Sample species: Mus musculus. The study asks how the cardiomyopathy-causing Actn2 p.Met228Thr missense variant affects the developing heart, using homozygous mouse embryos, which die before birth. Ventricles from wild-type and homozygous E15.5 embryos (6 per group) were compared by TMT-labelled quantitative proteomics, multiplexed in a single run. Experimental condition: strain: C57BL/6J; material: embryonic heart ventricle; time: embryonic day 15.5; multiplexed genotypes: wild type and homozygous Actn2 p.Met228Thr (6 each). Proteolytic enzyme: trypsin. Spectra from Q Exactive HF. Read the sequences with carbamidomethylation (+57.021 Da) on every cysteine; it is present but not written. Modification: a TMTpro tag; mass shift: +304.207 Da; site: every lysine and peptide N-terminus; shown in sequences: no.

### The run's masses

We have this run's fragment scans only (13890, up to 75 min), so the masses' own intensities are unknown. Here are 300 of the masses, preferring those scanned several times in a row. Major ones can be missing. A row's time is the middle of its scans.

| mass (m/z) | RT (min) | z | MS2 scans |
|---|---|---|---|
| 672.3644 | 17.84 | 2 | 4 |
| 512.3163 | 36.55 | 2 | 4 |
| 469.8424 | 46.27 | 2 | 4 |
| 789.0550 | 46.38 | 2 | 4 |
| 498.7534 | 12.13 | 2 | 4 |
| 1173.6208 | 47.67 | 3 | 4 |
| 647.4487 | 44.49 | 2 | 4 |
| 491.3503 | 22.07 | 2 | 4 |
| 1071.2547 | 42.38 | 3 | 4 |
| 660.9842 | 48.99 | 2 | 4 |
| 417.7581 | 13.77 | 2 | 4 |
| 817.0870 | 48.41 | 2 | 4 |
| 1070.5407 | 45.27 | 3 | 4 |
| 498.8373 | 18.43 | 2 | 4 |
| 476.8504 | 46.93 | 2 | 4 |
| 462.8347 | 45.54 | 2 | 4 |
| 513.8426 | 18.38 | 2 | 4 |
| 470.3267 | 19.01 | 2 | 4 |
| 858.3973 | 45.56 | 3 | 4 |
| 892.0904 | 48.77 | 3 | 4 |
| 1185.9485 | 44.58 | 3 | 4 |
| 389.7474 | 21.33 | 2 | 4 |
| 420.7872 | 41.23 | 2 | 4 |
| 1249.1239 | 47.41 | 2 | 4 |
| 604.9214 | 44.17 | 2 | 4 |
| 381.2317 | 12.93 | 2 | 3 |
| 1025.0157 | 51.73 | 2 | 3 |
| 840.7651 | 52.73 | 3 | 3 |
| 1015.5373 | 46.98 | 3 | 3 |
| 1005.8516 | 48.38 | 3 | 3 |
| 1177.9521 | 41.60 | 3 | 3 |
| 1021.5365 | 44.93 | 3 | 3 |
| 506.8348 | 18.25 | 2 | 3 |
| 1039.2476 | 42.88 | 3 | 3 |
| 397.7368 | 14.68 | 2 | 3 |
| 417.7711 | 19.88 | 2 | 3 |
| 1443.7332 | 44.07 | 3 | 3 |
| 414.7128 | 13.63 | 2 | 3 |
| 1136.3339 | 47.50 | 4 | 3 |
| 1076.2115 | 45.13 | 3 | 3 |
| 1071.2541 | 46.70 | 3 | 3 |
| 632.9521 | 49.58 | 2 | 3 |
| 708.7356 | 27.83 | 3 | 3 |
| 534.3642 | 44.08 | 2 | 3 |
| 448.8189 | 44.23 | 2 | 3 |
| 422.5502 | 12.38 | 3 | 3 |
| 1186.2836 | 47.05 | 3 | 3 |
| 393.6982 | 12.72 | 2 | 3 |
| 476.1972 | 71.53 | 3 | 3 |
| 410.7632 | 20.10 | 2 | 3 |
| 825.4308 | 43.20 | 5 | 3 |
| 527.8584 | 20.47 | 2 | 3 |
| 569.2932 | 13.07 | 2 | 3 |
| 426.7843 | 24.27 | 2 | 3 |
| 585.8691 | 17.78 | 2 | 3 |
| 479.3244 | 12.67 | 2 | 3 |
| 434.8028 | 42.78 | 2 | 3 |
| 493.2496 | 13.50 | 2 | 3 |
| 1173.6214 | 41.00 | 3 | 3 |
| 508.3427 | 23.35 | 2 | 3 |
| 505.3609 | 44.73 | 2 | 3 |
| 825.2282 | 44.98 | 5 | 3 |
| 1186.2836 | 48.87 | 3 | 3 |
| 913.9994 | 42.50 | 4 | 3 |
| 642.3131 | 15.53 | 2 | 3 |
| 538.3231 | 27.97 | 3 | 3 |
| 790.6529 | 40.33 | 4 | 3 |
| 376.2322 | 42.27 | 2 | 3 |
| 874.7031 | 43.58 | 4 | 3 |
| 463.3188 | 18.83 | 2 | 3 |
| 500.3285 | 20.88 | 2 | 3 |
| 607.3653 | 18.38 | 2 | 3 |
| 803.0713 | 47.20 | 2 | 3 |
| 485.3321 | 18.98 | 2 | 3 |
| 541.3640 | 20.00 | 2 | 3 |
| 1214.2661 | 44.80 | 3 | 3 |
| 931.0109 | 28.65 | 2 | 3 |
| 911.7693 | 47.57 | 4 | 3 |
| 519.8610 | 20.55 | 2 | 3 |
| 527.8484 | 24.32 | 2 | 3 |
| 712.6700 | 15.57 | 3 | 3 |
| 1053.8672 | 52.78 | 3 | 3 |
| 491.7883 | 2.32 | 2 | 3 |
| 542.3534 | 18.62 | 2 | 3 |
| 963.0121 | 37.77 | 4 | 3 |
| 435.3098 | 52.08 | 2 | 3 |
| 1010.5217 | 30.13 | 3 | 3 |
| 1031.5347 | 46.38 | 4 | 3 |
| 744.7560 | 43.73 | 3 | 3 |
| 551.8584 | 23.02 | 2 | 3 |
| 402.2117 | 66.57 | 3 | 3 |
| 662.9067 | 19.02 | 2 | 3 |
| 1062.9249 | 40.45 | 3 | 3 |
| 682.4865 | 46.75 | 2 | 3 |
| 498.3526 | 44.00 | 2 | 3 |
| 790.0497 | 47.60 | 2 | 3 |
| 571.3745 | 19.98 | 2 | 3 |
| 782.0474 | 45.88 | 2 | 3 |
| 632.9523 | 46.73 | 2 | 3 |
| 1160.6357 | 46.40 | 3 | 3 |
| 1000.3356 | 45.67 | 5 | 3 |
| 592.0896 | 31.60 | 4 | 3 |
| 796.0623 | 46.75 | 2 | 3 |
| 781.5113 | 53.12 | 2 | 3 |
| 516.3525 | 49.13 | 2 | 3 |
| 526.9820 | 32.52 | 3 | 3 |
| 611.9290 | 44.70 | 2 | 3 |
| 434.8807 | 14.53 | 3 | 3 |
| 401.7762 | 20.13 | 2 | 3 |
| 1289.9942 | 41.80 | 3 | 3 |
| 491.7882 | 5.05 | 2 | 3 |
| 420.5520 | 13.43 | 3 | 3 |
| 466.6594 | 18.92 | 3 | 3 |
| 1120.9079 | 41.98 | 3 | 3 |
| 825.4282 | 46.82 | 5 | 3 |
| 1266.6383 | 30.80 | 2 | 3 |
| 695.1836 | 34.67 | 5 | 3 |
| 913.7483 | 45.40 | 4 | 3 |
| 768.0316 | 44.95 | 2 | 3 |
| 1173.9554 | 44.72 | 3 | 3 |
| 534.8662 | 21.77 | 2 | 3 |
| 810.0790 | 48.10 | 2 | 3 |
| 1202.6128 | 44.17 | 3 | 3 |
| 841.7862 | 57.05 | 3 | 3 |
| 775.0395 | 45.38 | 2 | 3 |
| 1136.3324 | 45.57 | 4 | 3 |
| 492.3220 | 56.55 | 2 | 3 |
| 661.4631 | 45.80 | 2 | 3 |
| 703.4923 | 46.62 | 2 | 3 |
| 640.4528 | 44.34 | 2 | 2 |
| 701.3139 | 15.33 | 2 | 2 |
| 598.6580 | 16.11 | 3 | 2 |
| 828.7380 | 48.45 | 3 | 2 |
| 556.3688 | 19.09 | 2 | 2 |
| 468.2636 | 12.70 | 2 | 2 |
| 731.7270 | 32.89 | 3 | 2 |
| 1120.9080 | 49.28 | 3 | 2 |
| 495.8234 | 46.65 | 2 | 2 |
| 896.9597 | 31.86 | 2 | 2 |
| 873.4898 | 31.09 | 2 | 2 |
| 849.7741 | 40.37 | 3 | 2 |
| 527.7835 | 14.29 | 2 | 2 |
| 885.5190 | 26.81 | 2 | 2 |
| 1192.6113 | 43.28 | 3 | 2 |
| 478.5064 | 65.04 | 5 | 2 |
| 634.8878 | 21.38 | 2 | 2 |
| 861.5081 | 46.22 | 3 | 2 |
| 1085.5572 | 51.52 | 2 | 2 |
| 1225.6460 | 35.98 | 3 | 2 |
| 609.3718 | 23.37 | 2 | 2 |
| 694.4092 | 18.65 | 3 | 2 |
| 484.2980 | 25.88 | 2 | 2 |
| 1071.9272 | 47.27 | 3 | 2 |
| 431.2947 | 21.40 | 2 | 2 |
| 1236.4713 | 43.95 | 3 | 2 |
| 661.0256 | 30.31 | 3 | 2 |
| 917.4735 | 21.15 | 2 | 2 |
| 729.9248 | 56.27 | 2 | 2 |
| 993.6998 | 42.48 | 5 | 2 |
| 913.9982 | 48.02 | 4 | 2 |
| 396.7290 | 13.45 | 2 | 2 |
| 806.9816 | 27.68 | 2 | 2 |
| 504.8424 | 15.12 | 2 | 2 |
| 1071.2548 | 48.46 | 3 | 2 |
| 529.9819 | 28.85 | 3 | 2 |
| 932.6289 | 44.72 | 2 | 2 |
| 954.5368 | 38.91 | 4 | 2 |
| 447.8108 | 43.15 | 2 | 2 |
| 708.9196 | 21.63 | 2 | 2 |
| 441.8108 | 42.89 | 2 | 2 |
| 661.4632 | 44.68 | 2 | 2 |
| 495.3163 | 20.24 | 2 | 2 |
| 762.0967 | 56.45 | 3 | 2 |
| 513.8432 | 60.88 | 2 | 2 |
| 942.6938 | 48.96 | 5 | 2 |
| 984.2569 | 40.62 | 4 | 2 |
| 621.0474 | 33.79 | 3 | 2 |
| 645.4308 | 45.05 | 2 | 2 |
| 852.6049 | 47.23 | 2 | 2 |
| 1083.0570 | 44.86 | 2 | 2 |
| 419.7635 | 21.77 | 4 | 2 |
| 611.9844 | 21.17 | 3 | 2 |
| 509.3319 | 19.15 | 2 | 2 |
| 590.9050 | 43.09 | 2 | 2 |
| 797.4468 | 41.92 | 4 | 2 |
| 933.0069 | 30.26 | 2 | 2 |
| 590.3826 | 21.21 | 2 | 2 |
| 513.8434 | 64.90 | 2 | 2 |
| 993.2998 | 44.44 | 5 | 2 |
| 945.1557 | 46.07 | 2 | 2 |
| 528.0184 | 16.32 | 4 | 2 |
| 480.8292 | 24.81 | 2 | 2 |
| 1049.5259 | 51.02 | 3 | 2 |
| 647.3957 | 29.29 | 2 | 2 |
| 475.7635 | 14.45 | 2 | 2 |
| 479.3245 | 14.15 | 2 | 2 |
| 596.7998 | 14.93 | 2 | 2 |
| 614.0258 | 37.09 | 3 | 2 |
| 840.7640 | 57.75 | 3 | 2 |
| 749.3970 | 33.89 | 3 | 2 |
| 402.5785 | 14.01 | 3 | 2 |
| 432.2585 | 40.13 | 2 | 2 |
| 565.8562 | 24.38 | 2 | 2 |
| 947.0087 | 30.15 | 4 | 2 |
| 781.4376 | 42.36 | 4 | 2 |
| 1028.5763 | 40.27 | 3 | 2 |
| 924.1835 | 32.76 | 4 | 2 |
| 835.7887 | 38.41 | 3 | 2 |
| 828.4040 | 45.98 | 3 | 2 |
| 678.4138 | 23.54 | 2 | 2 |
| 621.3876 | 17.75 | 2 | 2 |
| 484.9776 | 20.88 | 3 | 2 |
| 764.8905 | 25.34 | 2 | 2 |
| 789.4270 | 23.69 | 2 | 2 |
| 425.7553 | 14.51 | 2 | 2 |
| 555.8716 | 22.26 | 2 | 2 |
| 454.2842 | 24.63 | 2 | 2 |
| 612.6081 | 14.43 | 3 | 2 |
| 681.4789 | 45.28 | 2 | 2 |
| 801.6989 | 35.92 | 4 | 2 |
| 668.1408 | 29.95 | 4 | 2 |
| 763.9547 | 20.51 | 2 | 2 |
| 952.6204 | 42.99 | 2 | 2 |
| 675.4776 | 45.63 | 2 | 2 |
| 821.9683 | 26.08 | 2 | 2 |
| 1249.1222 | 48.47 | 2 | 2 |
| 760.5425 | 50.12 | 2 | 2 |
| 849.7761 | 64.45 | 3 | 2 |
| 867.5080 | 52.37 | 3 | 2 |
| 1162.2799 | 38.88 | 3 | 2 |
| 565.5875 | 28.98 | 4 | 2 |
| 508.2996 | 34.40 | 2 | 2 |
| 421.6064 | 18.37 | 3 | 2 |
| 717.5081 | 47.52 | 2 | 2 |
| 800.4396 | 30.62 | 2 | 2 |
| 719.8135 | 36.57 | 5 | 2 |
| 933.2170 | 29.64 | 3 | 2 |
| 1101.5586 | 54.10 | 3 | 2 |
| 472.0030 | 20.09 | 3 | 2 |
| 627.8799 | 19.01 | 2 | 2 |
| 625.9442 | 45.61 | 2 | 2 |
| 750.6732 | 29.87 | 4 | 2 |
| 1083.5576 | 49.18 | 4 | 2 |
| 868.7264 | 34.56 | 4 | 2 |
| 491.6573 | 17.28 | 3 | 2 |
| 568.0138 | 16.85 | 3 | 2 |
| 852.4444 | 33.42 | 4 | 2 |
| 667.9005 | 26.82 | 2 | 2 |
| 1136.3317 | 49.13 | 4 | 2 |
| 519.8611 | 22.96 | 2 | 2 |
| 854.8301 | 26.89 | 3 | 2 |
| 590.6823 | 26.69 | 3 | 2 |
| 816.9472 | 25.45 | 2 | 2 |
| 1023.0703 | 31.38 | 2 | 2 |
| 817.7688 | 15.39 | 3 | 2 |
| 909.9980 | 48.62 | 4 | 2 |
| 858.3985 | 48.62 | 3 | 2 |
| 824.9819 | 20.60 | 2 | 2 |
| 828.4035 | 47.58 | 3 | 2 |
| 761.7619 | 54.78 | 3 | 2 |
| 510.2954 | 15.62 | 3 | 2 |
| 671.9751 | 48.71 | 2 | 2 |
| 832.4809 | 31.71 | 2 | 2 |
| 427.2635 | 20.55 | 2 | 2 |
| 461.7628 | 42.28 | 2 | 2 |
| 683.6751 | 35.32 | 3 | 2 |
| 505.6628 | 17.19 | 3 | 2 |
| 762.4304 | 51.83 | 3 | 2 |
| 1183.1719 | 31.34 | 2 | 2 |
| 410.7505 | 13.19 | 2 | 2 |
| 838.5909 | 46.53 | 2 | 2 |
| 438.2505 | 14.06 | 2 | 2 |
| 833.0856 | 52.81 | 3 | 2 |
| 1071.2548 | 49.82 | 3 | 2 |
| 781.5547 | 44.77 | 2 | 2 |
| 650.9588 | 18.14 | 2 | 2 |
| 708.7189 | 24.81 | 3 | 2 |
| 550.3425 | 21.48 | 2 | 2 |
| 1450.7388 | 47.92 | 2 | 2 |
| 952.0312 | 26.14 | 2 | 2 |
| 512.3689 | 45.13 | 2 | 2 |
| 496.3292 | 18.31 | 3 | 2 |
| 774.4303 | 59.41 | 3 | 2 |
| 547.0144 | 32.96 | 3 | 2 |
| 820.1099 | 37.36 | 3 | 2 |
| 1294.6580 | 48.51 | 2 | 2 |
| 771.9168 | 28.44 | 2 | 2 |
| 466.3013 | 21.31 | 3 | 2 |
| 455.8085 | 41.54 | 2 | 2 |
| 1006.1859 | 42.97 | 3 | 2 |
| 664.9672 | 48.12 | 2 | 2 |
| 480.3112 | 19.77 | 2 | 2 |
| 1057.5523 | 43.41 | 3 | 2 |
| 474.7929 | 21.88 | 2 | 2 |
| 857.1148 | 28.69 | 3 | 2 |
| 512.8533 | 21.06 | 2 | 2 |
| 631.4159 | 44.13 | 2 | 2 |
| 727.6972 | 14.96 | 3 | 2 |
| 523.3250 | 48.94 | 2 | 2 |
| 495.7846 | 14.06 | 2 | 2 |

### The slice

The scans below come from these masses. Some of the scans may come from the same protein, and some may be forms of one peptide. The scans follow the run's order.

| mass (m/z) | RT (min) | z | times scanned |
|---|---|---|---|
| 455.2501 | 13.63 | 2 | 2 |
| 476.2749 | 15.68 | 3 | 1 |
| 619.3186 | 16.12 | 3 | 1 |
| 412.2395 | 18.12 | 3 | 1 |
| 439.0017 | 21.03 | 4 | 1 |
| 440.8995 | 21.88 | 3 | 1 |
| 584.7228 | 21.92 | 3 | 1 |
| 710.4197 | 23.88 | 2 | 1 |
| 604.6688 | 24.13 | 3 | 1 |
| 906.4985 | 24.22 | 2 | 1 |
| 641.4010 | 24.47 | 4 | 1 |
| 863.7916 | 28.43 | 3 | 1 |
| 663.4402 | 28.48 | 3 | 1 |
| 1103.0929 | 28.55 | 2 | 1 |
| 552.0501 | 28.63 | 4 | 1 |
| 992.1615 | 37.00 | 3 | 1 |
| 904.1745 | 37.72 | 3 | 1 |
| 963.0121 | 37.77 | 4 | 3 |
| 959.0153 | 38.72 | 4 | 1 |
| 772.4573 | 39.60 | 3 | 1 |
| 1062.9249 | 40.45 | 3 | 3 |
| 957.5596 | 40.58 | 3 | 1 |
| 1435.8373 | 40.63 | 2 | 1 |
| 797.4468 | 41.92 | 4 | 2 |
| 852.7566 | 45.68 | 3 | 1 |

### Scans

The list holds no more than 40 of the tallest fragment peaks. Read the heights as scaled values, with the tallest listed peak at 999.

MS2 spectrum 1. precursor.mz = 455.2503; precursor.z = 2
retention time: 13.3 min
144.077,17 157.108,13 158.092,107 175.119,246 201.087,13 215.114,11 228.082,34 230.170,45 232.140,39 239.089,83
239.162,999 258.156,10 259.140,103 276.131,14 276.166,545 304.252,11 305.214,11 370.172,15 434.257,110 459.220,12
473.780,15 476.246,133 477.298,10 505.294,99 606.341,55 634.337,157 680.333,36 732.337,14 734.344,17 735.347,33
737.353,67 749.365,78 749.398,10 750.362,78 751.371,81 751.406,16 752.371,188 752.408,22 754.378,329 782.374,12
Shortlist: unidentified

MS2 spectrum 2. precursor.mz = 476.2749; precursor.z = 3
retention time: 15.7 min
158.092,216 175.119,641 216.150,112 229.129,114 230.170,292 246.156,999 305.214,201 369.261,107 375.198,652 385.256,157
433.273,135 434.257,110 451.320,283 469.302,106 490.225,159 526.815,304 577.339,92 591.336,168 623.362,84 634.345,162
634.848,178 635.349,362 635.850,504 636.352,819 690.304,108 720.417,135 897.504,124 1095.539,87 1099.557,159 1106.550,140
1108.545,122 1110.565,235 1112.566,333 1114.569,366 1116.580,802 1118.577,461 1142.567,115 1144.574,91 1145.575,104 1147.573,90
Shortlist:
#1 KAEDEAR (confident, 99%)
From: Troponin T, cardiac muscle (Tnnt2, P50752)
Fragment ions:
y1-NH3 158.092
y1 175.119
y2-NH3 229.129
y2 246.156
whole tag 305.214
b1++ 369.261
y3 375.198
b3++ 469.302
y4 490.225
b4++ 526.815
b5++ 591.336
y6 690.304

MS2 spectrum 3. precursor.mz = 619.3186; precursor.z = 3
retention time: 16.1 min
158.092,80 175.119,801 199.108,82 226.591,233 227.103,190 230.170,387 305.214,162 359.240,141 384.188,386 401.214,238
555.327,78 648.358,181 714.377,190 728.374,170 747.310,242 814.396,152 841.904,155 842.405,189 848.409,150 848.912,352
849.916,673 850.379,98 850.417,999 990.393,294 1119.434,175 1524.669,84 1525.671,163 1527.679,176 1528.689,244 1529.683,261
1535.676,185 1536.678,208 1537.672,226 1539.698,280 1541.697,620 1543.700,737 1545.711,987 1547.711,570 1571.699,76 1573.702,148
Shortlist:
#1 KENEEGCPER (confident, 99%)
From: 17S U2 SnRNP complex component HTATSF1 (Htatsf1, Q8BGC0)
Fragment ions:
y1-NH3 158.092
y1 175.119
whole tag 305.214
y3-NH3 384.188
y3 401.214
b4++ 555.327
b6++ 648.358
b7++ 728.374
y6 747.310
y8 990.393
y9 1119.434

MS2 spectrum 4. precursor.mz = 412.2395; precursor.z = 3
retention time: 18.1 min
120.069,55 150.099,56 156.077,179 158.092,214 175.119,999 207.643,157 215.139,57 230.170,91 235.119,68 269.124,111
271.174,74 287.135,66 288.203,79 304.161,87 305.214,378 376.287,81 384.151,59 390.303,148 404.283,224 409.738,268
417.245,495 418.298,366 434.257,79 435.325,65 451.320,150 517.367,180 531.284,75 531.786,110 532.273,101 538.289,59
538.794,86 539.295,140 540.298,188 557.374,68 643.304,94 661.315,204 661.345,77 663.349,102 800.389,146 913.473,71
Shortlist:
#1 LREDLER (confident, 98%)
From: Small ribosomal subunit protein uS13 (Rps18, P62270)
Fragment ions:
y1-NH3 158.092
y1 175.119
y2-NH3 287.135
y2 304.161
whole tag 305.214
a1 390.303
b4++ 409.738
y3 417.245
b1 418.298
y4 532.273
b2-NH3 557.374
y5-H2O 643.304
y5 661.315
y6-NH3 800.389

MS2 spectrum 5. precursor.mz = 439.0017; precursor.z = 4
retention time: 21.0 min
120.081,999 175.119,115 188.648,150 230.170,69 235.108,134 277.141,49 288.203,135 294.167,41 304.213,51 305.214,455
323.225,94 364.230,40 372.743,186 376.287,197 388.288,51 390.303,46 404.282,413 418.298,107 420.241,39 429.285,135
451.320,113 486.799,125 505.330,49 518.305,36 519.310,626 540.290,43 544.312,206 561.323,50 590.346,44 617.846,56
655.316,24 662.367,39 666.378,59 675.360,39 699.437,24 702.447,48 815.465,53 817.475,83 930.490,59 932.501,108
Shortlist:
#1 VDFDDIHRK (confident, 99%)
From: Troponin T, cardiac muscle (Tnnt2, P50752) (or a close relative)
Fragment ions:
imm(F) 120.081
int. HR 294.167
y2++ 304.213
whole tag 305.214
y3-NH3++ 364.230
y3++ 372.743
a1 376.287
b1 404.282
y4++ 429.285
y1 451.320
y5++ 486.799
b2 519.310
y6++ 544.312
y7++ 617.846
b3 666.378
y8++ 675.360

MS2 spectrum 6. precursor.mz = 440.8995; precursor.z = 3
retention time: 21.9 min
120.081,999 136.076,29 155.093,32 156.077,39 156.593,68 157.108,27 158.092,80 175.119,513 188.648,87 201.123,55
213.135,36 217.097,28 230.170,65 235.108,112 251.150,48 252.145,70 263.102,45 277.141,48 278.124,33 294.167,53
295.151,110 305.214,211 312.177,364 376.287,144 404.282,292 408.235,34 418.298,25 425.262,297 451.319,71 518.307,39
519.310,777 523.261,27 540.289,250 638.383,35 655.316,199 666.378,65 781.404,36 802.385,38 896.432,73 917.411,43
Against scan 5, this peptide measures about 432.30 Da lighter. The peaks in common include scan 5's b1, b2 and b3. Moved by the same mass, divided by the ion's charge: scan 5's y3++ to 156.593 (y2++ here), y4++ to 213.135 (y3++ here).
Shortlist:
#1 VDFDDIHR (confident, 99%)
From: Troponin T, cardiac muscle (Tnnt2, P50752) (or a close relative)
Fragment ions:
imm(F) 120.081
y2++ 156.593
y1-H2O 157.108
y1-NH3 158.092
y1 175.119
y3++ 213.135
int. DF-CO 235.108
int. IH 251.150
int. DF 263.102
y2-H2O 294.167
y2-NH3 295.151
whole tag 305.214
y2 312.177
a1 376.287
b1 404.282
y3-NH3 408.235
y3 425.262
b2 519.310
y4-NH3 523.261
y4 540.289
a3 638.383
y5 655.316
b3 666.378
b4 781.404
y6 802.385
b5 896.432
y7 917.411

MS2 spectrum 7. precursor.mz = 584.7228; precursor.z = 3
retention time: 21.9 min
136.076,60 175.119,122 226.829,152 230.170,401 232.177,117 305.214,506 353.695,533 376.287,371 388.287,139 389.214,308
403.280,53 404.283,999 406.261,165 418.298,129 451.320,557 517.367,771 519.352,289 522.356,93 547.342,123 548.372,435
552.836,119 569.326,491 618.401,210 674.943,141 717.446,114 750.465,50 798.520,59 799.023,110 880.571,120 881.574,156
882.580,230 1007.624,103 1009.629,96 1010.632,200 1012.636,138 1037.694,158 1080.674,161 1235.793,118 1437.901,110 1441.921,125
Shortlist:
#1 VIPTPGKK (likely, 70%)
#2 other (unlikely, 30%)
Fragment ions:
whole tag 305.214
a1 376.287
b1 404.283
y1 451.320
b2 517.367
y4++ 519.352
y6++ 618.401
y7++ 674.943
y4 1037.694
y6 1235.793

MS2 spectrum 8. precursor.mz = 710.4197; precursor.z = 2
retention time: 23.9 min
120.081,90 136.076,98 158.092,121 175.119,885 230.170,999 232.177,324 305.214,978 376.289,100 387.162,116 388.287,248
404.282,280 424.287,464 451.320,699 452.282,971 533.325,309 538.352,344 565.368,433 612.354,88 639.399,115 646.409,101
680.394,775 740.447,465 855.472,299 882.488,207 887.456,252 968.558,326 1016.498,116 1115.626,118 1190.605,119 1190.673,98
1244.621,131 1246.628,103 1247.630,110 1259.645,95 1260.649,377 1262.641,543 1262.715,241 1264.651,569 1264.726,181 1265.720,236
Shortlist:
#1 FIDTTSK (confident, 99%)
From: Large ribosomal subunit protein uL3 (Rpl3, P27659) (or a close relative)
Fragment ions:
imm(F) 120.081
whole tag 305.214
a1 424.287
y1 451.320
b1 452.282
y2 538.352
b2 565.368
y3 639.399
b3 680.394
y4 740.447
y5 855.472
b5 882.488
y6 968.558

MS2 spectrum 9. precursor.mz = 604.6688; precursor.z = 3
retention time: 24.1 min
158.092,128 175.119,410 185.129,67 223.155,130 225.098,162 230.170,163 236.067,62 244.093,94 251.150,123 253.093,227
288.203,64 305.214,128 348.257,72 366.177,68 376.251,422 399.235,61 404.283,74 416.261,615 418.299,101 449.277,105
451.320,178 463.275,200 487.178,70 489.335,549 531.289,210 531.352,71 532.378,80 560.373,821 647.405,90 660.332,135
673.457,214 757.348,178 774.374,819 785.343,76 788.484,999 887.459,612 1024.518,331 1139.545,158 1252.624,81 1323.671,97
Shortlist:
#1 ALAIDHLNEDQLR (confident, 99%)
From: Troponin T, cardiac muscle (Tnnt2, P50752)
Fragment ions:
y1-NH3 158.092
y1 175.119
int. LA 185.129
int. HL-CO 223.155
int. DH-CO 225.098
int. NE 244.093
int. HL 251.150
int. DH 253.093
y2 288.203
whole tag 305.214
a1 348.257
int. IDH 366.177
b1 376.251
y3-NH3 399.235
y3 416.261
b6++ 463.275
int. NEDQ 487.178
b2 489.335
y4 531.289
a3 532.378
b3 560.373
y5 660.332
b4 673.457
y6-NH3 757.348
y6 774.374
b5 788.484
y7 887.459
y8 1024.518
y9 1139.545
y10 1252.624
y11 1323.671

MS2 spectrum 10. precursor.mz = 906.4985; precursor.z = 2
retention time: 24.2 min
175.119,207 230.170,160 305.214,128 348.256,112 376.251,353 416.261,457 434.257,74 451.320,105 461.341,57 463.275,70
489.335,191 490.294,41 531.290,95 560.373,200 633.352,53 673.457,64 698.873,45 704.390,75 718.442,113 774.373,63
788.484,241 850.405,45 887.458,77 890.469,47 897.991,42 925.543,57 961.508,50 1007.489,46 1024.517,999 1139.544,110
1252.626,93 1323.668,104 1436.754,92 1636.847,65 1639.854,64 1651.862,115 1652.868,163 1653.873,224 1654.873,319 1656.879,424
Same neutral mass as scan 9, in a different charge state and at about the same time. Shared peaks include that scan's y3, y4, y6, y7, y8, y9, y10 and y11.
Shortlist:
#1 ALAIDHLNEDQLR (confident, 99%)
From: Troponin T, cardiac muscle (Tnnt2, P50752)
Fragment ions:
y1 175.119
whole tag 305.214
a1 348.256
b1 376.251
y3 416.261
a2 461.341
b6++ 463.275
b2 489.335
y4 531.290
b3 560.373
b4 673.457
b10++ 698.873
y6 774.373
b5 788.484
y7 887.458
prec-NH3++ 897.991
b6 925.543
y8-NH3 1007.489
y8 1024.517
y9 1139.544
y10 1252.626
y11 1323.668
y12 1436.754

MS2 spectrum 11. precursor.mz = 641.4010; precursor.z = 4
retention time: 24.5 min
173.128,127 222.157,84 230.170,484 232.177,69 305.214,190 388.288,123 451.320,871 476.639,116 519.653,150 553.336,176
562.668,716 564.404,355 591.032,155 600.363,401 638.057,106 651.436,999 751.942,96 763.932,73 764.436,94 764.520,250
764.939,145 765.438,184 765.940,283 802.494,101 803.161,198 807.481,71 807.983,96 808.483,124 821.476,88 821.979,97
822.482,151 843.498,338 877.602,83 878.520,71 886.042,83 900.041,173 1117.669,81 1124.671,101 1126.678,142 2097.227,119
Shortlist:
#1 KKEEEELISLK (confident, 99%)
From: Troponin T, cardiac muscle (Tnnt2, P50752)
Fragment ions:
whole tag 305.214
y1 451.320
b4+++ 476.639
b5+++ 519.653
b6+++ 562.668
y2 564.404
b7+++ 600.363
b8+++ 638.057
y3 651.436
y4 764.520
b6++ 843.498
y5 877.602
b7++ 900.041
y7-H2O 1117.669

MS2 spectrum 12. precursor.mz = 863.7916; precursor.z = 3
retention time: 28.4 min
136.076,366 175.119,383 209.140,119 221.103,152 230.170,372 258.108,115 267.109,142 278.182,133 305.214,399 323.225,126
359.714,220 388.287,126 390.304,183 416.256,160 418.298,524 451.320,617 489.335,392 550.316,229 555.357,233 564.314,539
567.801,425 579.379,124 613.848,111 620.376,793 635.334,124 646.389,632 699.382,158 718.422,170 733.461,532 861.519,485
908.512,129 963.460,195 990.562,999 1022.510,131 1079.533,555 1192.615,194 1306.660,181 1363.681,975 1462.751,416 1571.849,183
Shortlist:
#1 LAMLQEHVGNLGSSSDLASTVR (confident, 99%)
From: Cytoskeleton-associated protein 4 (Ckap4, Q8BMK4)
Fragment ions:
y1 175.119
int. QE 258.108
int. EH 267.109
whole tag 305.214
a1 390.304
b1 418.298
b2 489.335
b7++ 564.314
b8++ 613.848
b3 620.376
y6 646.389
b10++ 699.382
b4 733.461
b5 861.519
b6 990.562
y10 1022.510
y11 1079.533
y12 1192.615
y13 1306.660
y14 1363.681
y15 1462.751

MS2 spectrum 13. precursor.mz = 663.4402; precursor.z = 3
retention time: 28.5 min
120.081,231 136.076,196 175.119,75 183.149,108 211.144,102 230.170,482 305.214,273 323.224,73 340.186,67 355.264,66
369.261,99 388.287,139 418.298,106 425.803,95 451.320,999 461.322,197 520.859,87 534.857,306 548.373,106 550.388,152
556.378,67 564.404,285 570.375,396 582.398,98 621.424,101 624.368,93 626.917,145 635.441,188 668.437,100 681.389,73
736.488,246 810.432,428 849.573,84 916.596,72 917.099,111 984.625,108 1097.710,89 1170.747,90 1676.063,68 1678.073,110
Shortlist:
#1 KIAFAITAIK (confident, 99%)
From: Small ribosomal subunit protein uS13 (Rps18, P62270)
Fragment ions:
imm(F) 120.081
whole tag 305.214
b1++ 369.261
b2++ 425.803
y1 451.320
b3++ 461.322
b4++ 534.857
y2 564.404
b5++ 570.375
b6++ 626.917
y3 635.441
b7-H2O++ 668.437
y4 736.488
y5 849.573

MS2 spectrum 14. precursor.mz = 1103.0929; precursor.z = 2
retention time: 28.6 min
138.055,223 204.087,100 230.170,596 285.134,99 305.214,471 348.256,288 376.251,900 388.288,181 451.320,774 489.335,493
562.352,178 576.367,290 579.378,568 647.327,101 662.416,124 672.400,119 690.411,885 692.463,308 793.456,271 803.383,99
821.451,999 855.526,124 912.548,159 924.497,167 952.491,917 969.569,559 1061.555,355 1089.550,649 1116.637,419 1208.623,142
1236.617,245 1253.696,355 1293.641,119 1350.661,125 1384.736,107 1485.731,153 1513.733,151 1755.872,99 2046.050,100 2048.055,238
Shortlist:
#1 ALSNMMHFGGYIQK (confident, 99%)
From: Troponin T, cardiac muscle (Tnnt2, P50752)
Fragment ions:
int. HF 285.134
whole tag 305.214
a1 348.256
b1 376.251
y1 451.320
b2 489.335
y2-NH3 562.352
b3 576.367
y2 579.378
b9++ 647.327
a4 662.416
b4-H2O 672.400
b4 690.411
y3 692.463
a5 793.456
b5 821.451
y4 855.526
y5 912.548
a6 924.497
b6 952.491
y6 969.569
a7 1061.555
b7 1089.550
y7 1116.637
a8 1208.623
b8 1236.617
y8 1253.696
b9 1293.641
b10 1350.661
y9 1384.736
a11 1485.731
b11 1513.733

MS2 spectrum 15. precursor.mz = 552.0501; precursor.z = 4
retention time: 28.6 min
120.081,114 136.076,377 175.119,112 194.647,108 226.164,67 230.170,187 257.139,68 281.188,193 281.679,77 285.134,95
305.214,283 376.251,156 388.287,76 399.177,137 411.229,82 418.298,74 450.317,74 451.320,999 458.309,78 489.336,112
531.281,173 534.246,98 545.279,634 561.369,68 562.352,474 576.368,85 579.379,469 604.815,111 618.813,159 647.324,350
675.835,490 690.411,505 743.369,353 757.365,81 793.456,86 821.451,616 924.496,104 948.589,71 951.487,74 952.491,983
The same neutral mass as scan 14, in a different charge state and at about the same time. Recurring here: that scan's b2, b3, b4, b5, b6, b9++, y1 and y2.
Shortlist:
#1 ALSNMMHFGGYIQK (confident, 99%)
From: Troponin T, cardiac muscle (Tnnt2, P50752)
Fragment ions:
imm(F) 120.081
imm(Y) 136.076
y1++ 226.164
int. HF-CO 257.139
y2-NH3++ 281.679
int. HF 285.134
whole tag 305.214
b1 376.251
int. HFGG 399.177
y1 451.320
b2 489.336
b7++ 545.279
y2-H2O 561.369
y2-NH3 562.352
b3 576.368
y2 579.379
b8++ 618.813
b9++ 647.324
b10++ 675.835
b4 690.411
b11++ 757.365
a5 793.456
b5 821.451
a6 924.496
b6 952.491

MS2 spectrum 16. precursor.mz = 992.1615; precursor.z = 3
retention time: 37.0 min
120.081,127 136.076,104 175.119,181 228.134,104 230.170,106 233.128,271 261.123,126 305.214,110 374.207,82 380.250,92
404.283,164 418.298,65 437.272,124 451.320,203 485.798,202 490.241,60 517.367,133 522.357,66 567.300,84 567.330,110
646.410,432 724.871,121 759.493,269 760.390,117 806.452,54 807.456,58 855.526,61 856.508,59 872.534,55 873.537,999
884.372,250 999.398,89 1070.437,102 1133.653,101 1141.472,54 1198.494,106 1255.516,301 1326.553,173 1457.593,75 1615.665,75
Shortlist:
#1 VIEINPYLLGTMAGGAADCSFWER (confident, 99%)
From: Proteasome subunit beta type-5 (Psmb5, O55234)
Fragment ions:
imm(F) 120.081
imm(Y) 136.076
y1 175.119
int. IN 228.134
int. PY-CO 233.128
int. PY 261.123
whole tag 305.214
int. PYL 374.207
b1 404.283
y3 490.241
b2 517.367
b3 646.410
b4 759.493
b5-H2O 855.526
b5-NH3 856.508
b5 873.537
y6 884.372
y7 999.398
y8 1070.437
b7 1133.653
y9 1141.472
y10 1198.494
y11 1255.516
y12 1326.553
y13 1457.593
y15 1615.665

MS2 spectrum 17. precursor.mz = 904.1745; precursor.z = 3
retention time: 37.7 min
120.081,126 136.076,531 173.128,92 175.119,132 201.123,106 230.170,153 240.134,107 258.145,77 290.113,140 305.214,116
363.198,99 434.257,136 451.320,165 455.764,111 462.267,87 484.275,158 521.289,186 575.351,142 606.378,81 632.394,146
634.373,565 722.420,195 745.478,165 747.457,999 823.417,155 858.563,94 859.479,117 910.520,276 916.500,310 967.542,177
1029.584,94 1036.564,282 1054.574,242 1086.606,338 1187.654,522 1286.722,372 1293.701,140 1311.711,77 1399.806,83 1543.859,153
Shortlist:
#1 ESILYGSLGSIVTGLGHFLVTSR (confident, 99%)
From: Cytochrome c oxidase assembly protein COX20, mitochondrial (Cox20, Q9D7J4)
Fragment ions:
imm(F) 120.081
imm(Y) 136.076
int. SI-CO 173.128
y1 175.119
int. SI 201.123
int. GSL-H2O 240.134
int. GSL 258.145
whole tag 305.214
y3 363.198
b1 434.257
y4 462.267
b2 521.289
y5 575.351
a3 606.378
b3 634.373
y6 722.420
b4 747.457
y7 859.479
b5 910.520
y8 916.500
b6 967.542
y9 1029.584
b7-H2O 1036.564
b7 1054.574
y10 1086.606
y11 1187.654
y12 1286.722
b10-H2O 1293.701
b10 1311.711
y13 1399.806
y15 1543.859

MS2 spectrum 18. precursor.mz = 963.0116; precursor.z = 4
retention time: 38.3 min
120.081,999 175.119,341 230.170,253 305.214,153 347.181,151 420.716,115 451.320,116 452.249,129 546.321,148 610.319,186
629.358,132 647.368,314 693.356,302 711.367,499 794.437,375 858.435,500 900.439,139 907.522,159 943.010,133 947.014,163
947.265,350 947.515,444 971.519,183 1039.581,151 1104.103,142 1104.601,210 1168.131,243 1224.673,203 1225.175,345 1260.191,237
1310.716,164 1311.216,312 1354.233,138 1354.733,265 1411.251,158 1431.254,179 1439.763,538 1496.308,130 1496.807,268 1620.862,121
Shortlist:
#1 M(+15.99)SATFIGNSTAIQELFKRISEQFTAMFR (probable, 90%)
#2 MSSTFIGNSTAIQELFKRISEQFTAMFR (unlikely, 5%)
From: Tubulin beta-4B chain (Tubb4b, P68372) (or a close relative)
Fragment ions (top candidate):
imm(F) 120.081
y1 175.119
whole tag 305.214
b1 452.249
b3-CH4SO 546.321
b3 610.319
b4-CH4SO 647.368
y11++ 693.356
b4 711.367
b5-CH4SO 794.437
b5 858.435
y7 900.439
b6-CH4SO 907.522
prec-CH4SO++++ 947.014
prec-CH4SO++++ isotope 947.265
prec-CH4SO++++ 2nd isotope 947.515
b6 971.519
y14++ 1039.581
y15++ 1104.103
y15++ isotope 1104.601
y16++ 1168.131
y17++ 1224.673
y17++ isotope 1225.175
y18++ 1260.191
b18++ 1310.716
b18++ isotope 1311.216
y20++ 1354.233
y20++ isotope 1354.733
y21++ 1411.251
y22-NH3++ 1431.254
y22++ 1439.763
y23++ 1496.308
y23++ isotope 1496.807

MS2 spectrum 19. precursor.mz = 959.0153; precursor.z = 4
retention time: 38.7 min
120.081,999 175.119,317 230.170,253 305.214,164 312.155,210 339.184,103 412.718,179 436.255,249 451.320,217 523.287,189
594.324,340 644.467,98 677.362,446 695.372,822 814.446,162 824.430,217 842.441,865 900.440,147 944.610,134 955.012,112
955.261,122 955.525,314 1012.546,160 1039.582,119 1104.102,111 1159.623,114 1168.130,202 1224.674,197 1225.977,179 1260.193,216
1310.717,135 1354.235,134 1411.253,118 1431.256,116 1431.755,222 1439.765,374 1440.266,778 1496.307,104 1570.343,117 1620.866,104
Compared with scan 18, the neutral mass is about 15.99 Da lighter. Shared peaks include that scan's y14++, y15++, y16++, y18++, y20++, y21++, y22++ and y23++. Moved by the same mass: scan 18's b1 to 436.255, b3 to 594.324, b4 to 695.372, b5 to 842.441, b6 to 955.525.
Shortlist:
#1 MSATFIGNSTAIQELFKRISEQFTAMFR (confident, 98%)
From: Tubulin beta-4B chain (Tubb4b, P68372) (or a close relative)
Fragment ions:
imm(F) 120.081
y1 175.119
whole tag 305.214
b1 436.255
b2 523.287
b3 594.324
b4-H2O 677.362
b4 695.372
a5 814.446
b5-H2O 824.430
b5 842.441
y7 900.440
b6 955.525
b7 1012.546
y14++ 1039.582
y15++ 1104.102
y16-NH3++ 1159.623
y16++ 1168.130
b17++ 1224.674
y18++ 1260.193
y19++ 1310.717
y20++ 1354.235
y21++ 1411.253
y22-NH3++ 1431.256
y22-NH3++ isotope 1431.755
y22++ 1439.765
y22++ isotope 1440.266
y23++ 1496.307

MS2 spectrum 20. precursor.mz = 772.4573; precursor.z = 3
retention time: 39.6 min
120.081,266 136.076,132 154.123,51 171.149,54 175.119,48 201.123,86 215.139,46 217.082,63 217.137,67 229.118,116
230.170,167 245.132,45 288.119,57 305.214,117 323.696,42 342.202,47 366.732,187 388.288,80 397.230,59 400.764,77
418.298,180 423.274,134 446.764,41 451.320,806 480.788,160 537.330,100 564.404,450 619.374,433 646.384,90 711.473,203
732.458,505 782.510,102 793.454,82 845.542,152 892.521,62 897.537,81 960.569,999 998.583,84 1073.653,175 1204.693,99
Shortlist:
#1 ISNLIDIMITDAFLK (confident, 99%)
From: Deoxynucleoside triphosphate triphosphohydrolase SAMHD1 (Samhd1, Q60710)
Fragment ions:
imm(F) 120.081
int. ID-CO 201.123
int. IT 215.139
int. TD 217.082
int. IM-CO 217.137
int. ID 229.118
int. IM 245.132
int. TDA 288.119
whole tag 305.214
int. LID 342.202
b1 418.298
y1 451.320
y2 564.404
b3 619.374
y3 711.473
b4 732.458
y4 782.510
b5 845.542
y5 897.537
b6 960.569
y6 998.583
b7 1073.653
b8 1204.693

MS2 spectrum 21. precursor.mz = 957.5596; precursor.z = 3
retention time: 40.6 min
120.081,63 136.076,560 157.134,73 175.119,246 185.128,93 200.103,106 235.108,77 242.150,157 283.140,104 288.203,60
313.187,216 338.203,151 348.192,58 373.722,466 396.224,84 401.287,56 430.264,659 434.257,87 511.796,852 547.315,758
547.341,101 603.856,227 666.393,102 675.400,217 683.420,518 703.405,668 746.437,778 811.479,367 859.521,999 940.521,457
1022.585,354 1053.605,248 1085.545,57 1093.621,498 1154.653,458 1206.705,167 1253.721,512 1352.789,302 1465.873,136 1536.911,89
Shortlist:
#1 ELQALYALQALVVTLEQPANLLR (confident, 99%)
From: Eukaryotic translation initiation factor 4 gamma 1 (Eif4g1, Q6NZJ6)
Fragment ions:
imm(Y) 136.076
int. AL-CO 157.134
y1 175.119
int. AL 185.128
int. QA 200.103
int. YA 235.108
int. LQ 242.150
int. PAN 283.140
y2 288.203
int. LQA 313.187
int. ALY 348.192
int. PANL 396.224
y3 401.287
b1 434.257
b2 547.341
y6-NH3 666.393
b3 675.400
y6 683.420
b4 746.437
y7 811.479
b5 859.521
y8 940.521
b6 1022.585
y9 1053.605
b7 1093.621
y10 1154.653
b8 1206.705
y11 1253.721
y12 1352.789
y13 1465.873
y14 1536.911

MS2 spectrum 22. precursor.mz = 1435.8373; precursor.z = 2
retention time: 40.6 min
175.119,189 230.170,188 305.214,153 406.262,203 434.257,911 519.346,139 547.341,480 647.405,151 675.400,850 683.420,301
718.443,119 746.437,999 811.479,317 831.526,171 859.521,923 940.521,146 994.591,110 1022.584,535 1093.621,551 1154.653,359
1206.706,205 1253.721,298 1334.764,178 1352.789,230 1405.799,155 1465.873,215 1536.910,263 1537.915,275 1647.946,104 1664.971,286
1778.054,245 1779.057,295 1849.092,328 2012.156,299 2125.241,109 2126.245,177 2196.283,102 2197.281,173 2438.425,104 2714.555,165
Same neutral mass as scan 21, at another charge and at about the same time. The peaks in common include scan 21's y6, y7, y8, y10, y11, y12, y13 and y14.
Shortlist:
#1 ELQALYALQALVVTLEQPANLLR (confident, 99%)
From: Eukaryotic translation initiation factor 4 gamma 1 (Eif4g1, Q6NZJ6)
Fragment ions:
y1 175.119
whole tag 305.214
a1 406.262
b1 434.257
a2 519.346
b2 547.341
a3 647.405
b3 675.400
y6 683.420
a4 718.443
b4 746.437
y7 811.479
a5 831.526
b5 859.521
y8 940.521
a6 994.591
b6 1022.584
b7 1093.621
y10 1154.653
b8 1206.706
y11 1253.721
b9 1334.764
y12 1352.789
b10 1405.799
y13 1465.873
y14 1536.910
y14 isotope 1537.915
y15-NH3 1647.946
y15 1664.971
y16 1778.054
y16 isotope 1779.057
y17 1849.092
y18 2012.156
y19 2125.241
y19 isotope 2126.245
y20 2196.283
y20 isotope 2197.281

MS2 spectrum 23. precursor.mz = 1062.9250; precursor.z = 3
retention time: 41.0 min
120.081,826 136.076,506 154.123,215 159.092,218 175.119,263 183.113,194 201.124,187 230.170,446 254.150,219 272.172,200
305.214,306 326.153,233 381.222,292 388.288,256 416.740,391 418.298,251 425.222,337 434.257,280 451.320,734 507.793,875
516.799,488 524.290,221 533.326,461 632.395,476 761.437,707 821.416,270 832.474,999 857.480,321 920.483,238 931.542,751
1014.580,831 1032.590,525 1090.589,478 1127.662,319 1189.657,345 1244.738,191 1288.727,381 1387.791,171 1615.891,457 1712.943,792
Shortlist:
#1 EVVEAVTIVETPPMVVVGIVGYVETPR (confident, 99%)
From: Large ribosomal subunit protein uL3 (Rpl3, P27659)
Fragment ions:
imm(Y) 136.076
y1 175.119
int. VT-H2O 183.113
int. VT 201.124
y2 272.172
whole tag 305.214
int. PPM 326.153
int. PPMV 425.222
b1 434.257
int. PPMVV 524.290
b2 533.326
b3 632.395
b4 761.437
y7 821.416
b5 832.474
y8 920.483
b6 931.542
b7-H2O 1014.580
b7 1032.590
y10 1090.589
b8-H2O 1127.662
y11 1189.657
b9 1244.738
y12 1288.727
y13 1387.791
y15 1615.891
y16 1712.943

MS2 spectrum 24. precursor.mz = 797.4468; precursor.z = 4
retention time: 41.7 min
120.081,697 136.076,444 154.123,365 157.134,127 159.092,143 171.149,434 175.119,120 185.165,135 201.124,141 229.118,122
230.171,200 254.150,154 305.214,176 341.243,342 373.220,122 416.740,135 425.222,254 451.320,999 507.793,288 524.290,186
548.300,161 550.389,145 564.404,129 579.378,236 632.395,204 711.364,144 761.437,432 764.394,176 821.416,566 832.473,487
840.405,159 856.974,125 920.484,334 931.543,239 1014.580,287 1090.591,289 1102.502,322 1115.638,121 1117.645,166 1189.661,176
Same neutral mass as scan 23, in a different charge state. Shared peaks include scan 23's b4, b5, b6, y1, y7, y8, y10 and y11.
Shortlist:
#1 EVVEAVTIVETPPMVVVGIVGYVETPR (probable, 90%)
From: Large ribosomal subunit protein uL3 (Rpl3, P27659)
Fragment ions:
imm(Y) 136.076
y1 175.119
whole tag 305.214
y3 373.220
int. PPMV 425.222
int. PPMVV 524.290
b3 632.395
b4 761.437
y6 764.394
y7 821.416
b5 832.473
y16++ 856.974
y8 920.484
b6 931.543
b7-H2O 1014.580
y10 1090.591
y11 1189.661

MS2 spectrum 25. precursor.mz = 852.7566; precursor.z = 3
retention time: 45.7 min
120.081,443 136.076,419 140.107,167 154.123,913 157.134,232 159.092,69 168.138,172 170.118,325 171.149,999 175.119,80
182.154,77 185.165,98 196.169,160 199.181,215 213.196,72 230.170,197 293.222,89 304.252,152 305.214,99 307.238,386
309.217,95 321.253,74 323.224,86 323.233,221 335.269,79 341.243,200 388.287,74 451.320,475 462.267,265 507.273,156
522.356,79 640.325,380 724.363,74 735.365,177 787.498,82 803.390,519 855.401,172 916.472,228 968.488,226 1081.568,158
Shortlist: unidentified

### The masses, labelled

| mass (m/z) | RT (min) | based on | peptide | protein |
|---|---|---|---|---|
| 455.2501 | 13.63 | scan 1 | no label | - |
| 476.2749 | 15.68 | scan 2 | KAEDEAR | Tnnt2 |
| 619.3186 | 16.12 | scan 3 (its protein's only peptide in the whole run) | KENEEGCPER | Htatsf1 (rests on one peptide) |
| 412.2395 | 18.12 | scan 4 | LREDLER | Rps18 |
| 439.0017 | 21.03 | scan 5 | VDFDDIHRK | Tnnt2 (or a close relative) |
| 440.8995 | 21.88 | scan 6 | VDFDDIHR | Tnnt2 (or a close relative) |
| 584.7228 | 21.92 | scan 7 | VIPTPGKK (uncertain) | - |
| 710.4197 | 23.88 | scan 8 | FIDTTSK | Rpl3 (or a close relative) |
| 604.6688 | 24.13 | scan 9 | ALAIDHLNEDQLR | Tnnt2 |
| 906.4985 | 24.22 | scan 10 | ALAIDHLNEDQLR | Tnnt2 |
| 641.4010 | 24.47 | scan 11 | KKEEEELISLK | Tnnt2 |
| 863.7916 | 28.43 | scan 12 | LAMLQEHVGNLGSSSDLASTVR | Ckap4 |
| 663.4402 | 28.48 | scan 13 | KIAFAITAIK | Rps18 |
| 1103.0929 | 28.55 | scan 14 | ALSNMMHFGGYIQK | Tnnt2 |
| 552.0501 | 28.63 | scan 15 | ALSNMMHFGGYIQK | Tnnt2 |
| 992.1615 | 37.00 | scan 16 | VIEINPYLLGTMAGGAADCSFWER | Psmb5 |
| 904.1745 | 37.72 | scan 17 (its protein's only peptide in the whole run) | ESILYGSLGSIVTGLGHFLVTSR | Cox20 (rests on one peptide) |
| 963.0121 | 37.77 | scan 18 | M(+15.99)SATFIGNSTAIQELFKRISEQFTAMFR | Tubb4b (or a close relative) |
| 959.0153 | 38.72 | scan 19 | MSATFIGNSTAIQELFKRISEQFTAMFR | Tubb4b (or a close relative) |
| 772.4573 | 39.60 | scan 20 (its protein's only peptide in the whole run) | ISNLIDIMITDAFLK | Samhd1 (rests on one peptide) |
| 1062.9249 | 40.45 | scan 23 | EVVEAVTIVETPPMVVVGIVGYVETPR | Rpl3 |
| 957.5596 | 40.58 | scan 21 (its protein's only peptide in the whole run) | ELQALYALQALVVTLEQPANLLR | Eif4g1 (rests on one peptide) |
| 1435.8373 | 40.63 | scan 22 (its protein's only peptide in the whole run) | ELQALYALQALVVTLEQPANLLR | Eif4g1 (rests on one peptide) |
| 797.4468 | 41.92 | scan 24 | EVVEAVTIVETPPMVVVGIVGYVETPR | Rpl3 |
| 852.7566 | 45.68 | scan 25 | no label | - |

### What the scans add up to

- Scans 2, 5, 6, 9, 10, 11, 14 and 15: 6 peptides of Troponin T, cardiac muscle (Tnnt2, P50752). These scans cover residues 98-106, 127-137, 180-186, 190-203 and 231-243 of its 301 residues. 2 of the peptides could also come from a close relative.
- Scans 4 and 13: 2 peptides of Small ribosomal subunit protein uS13 (Rps18, P62270). These scans cover residues 25-34 and 107-113 of its 152 residues.
- Scans 8, 23 and 24: 2 peptides of Large ribosomal subunit protein uL3 (Rpl3, P27659). These scans cover residues 71-97 and 367-373 of its 403 residues. 1 of the peptides could also come from a close relative.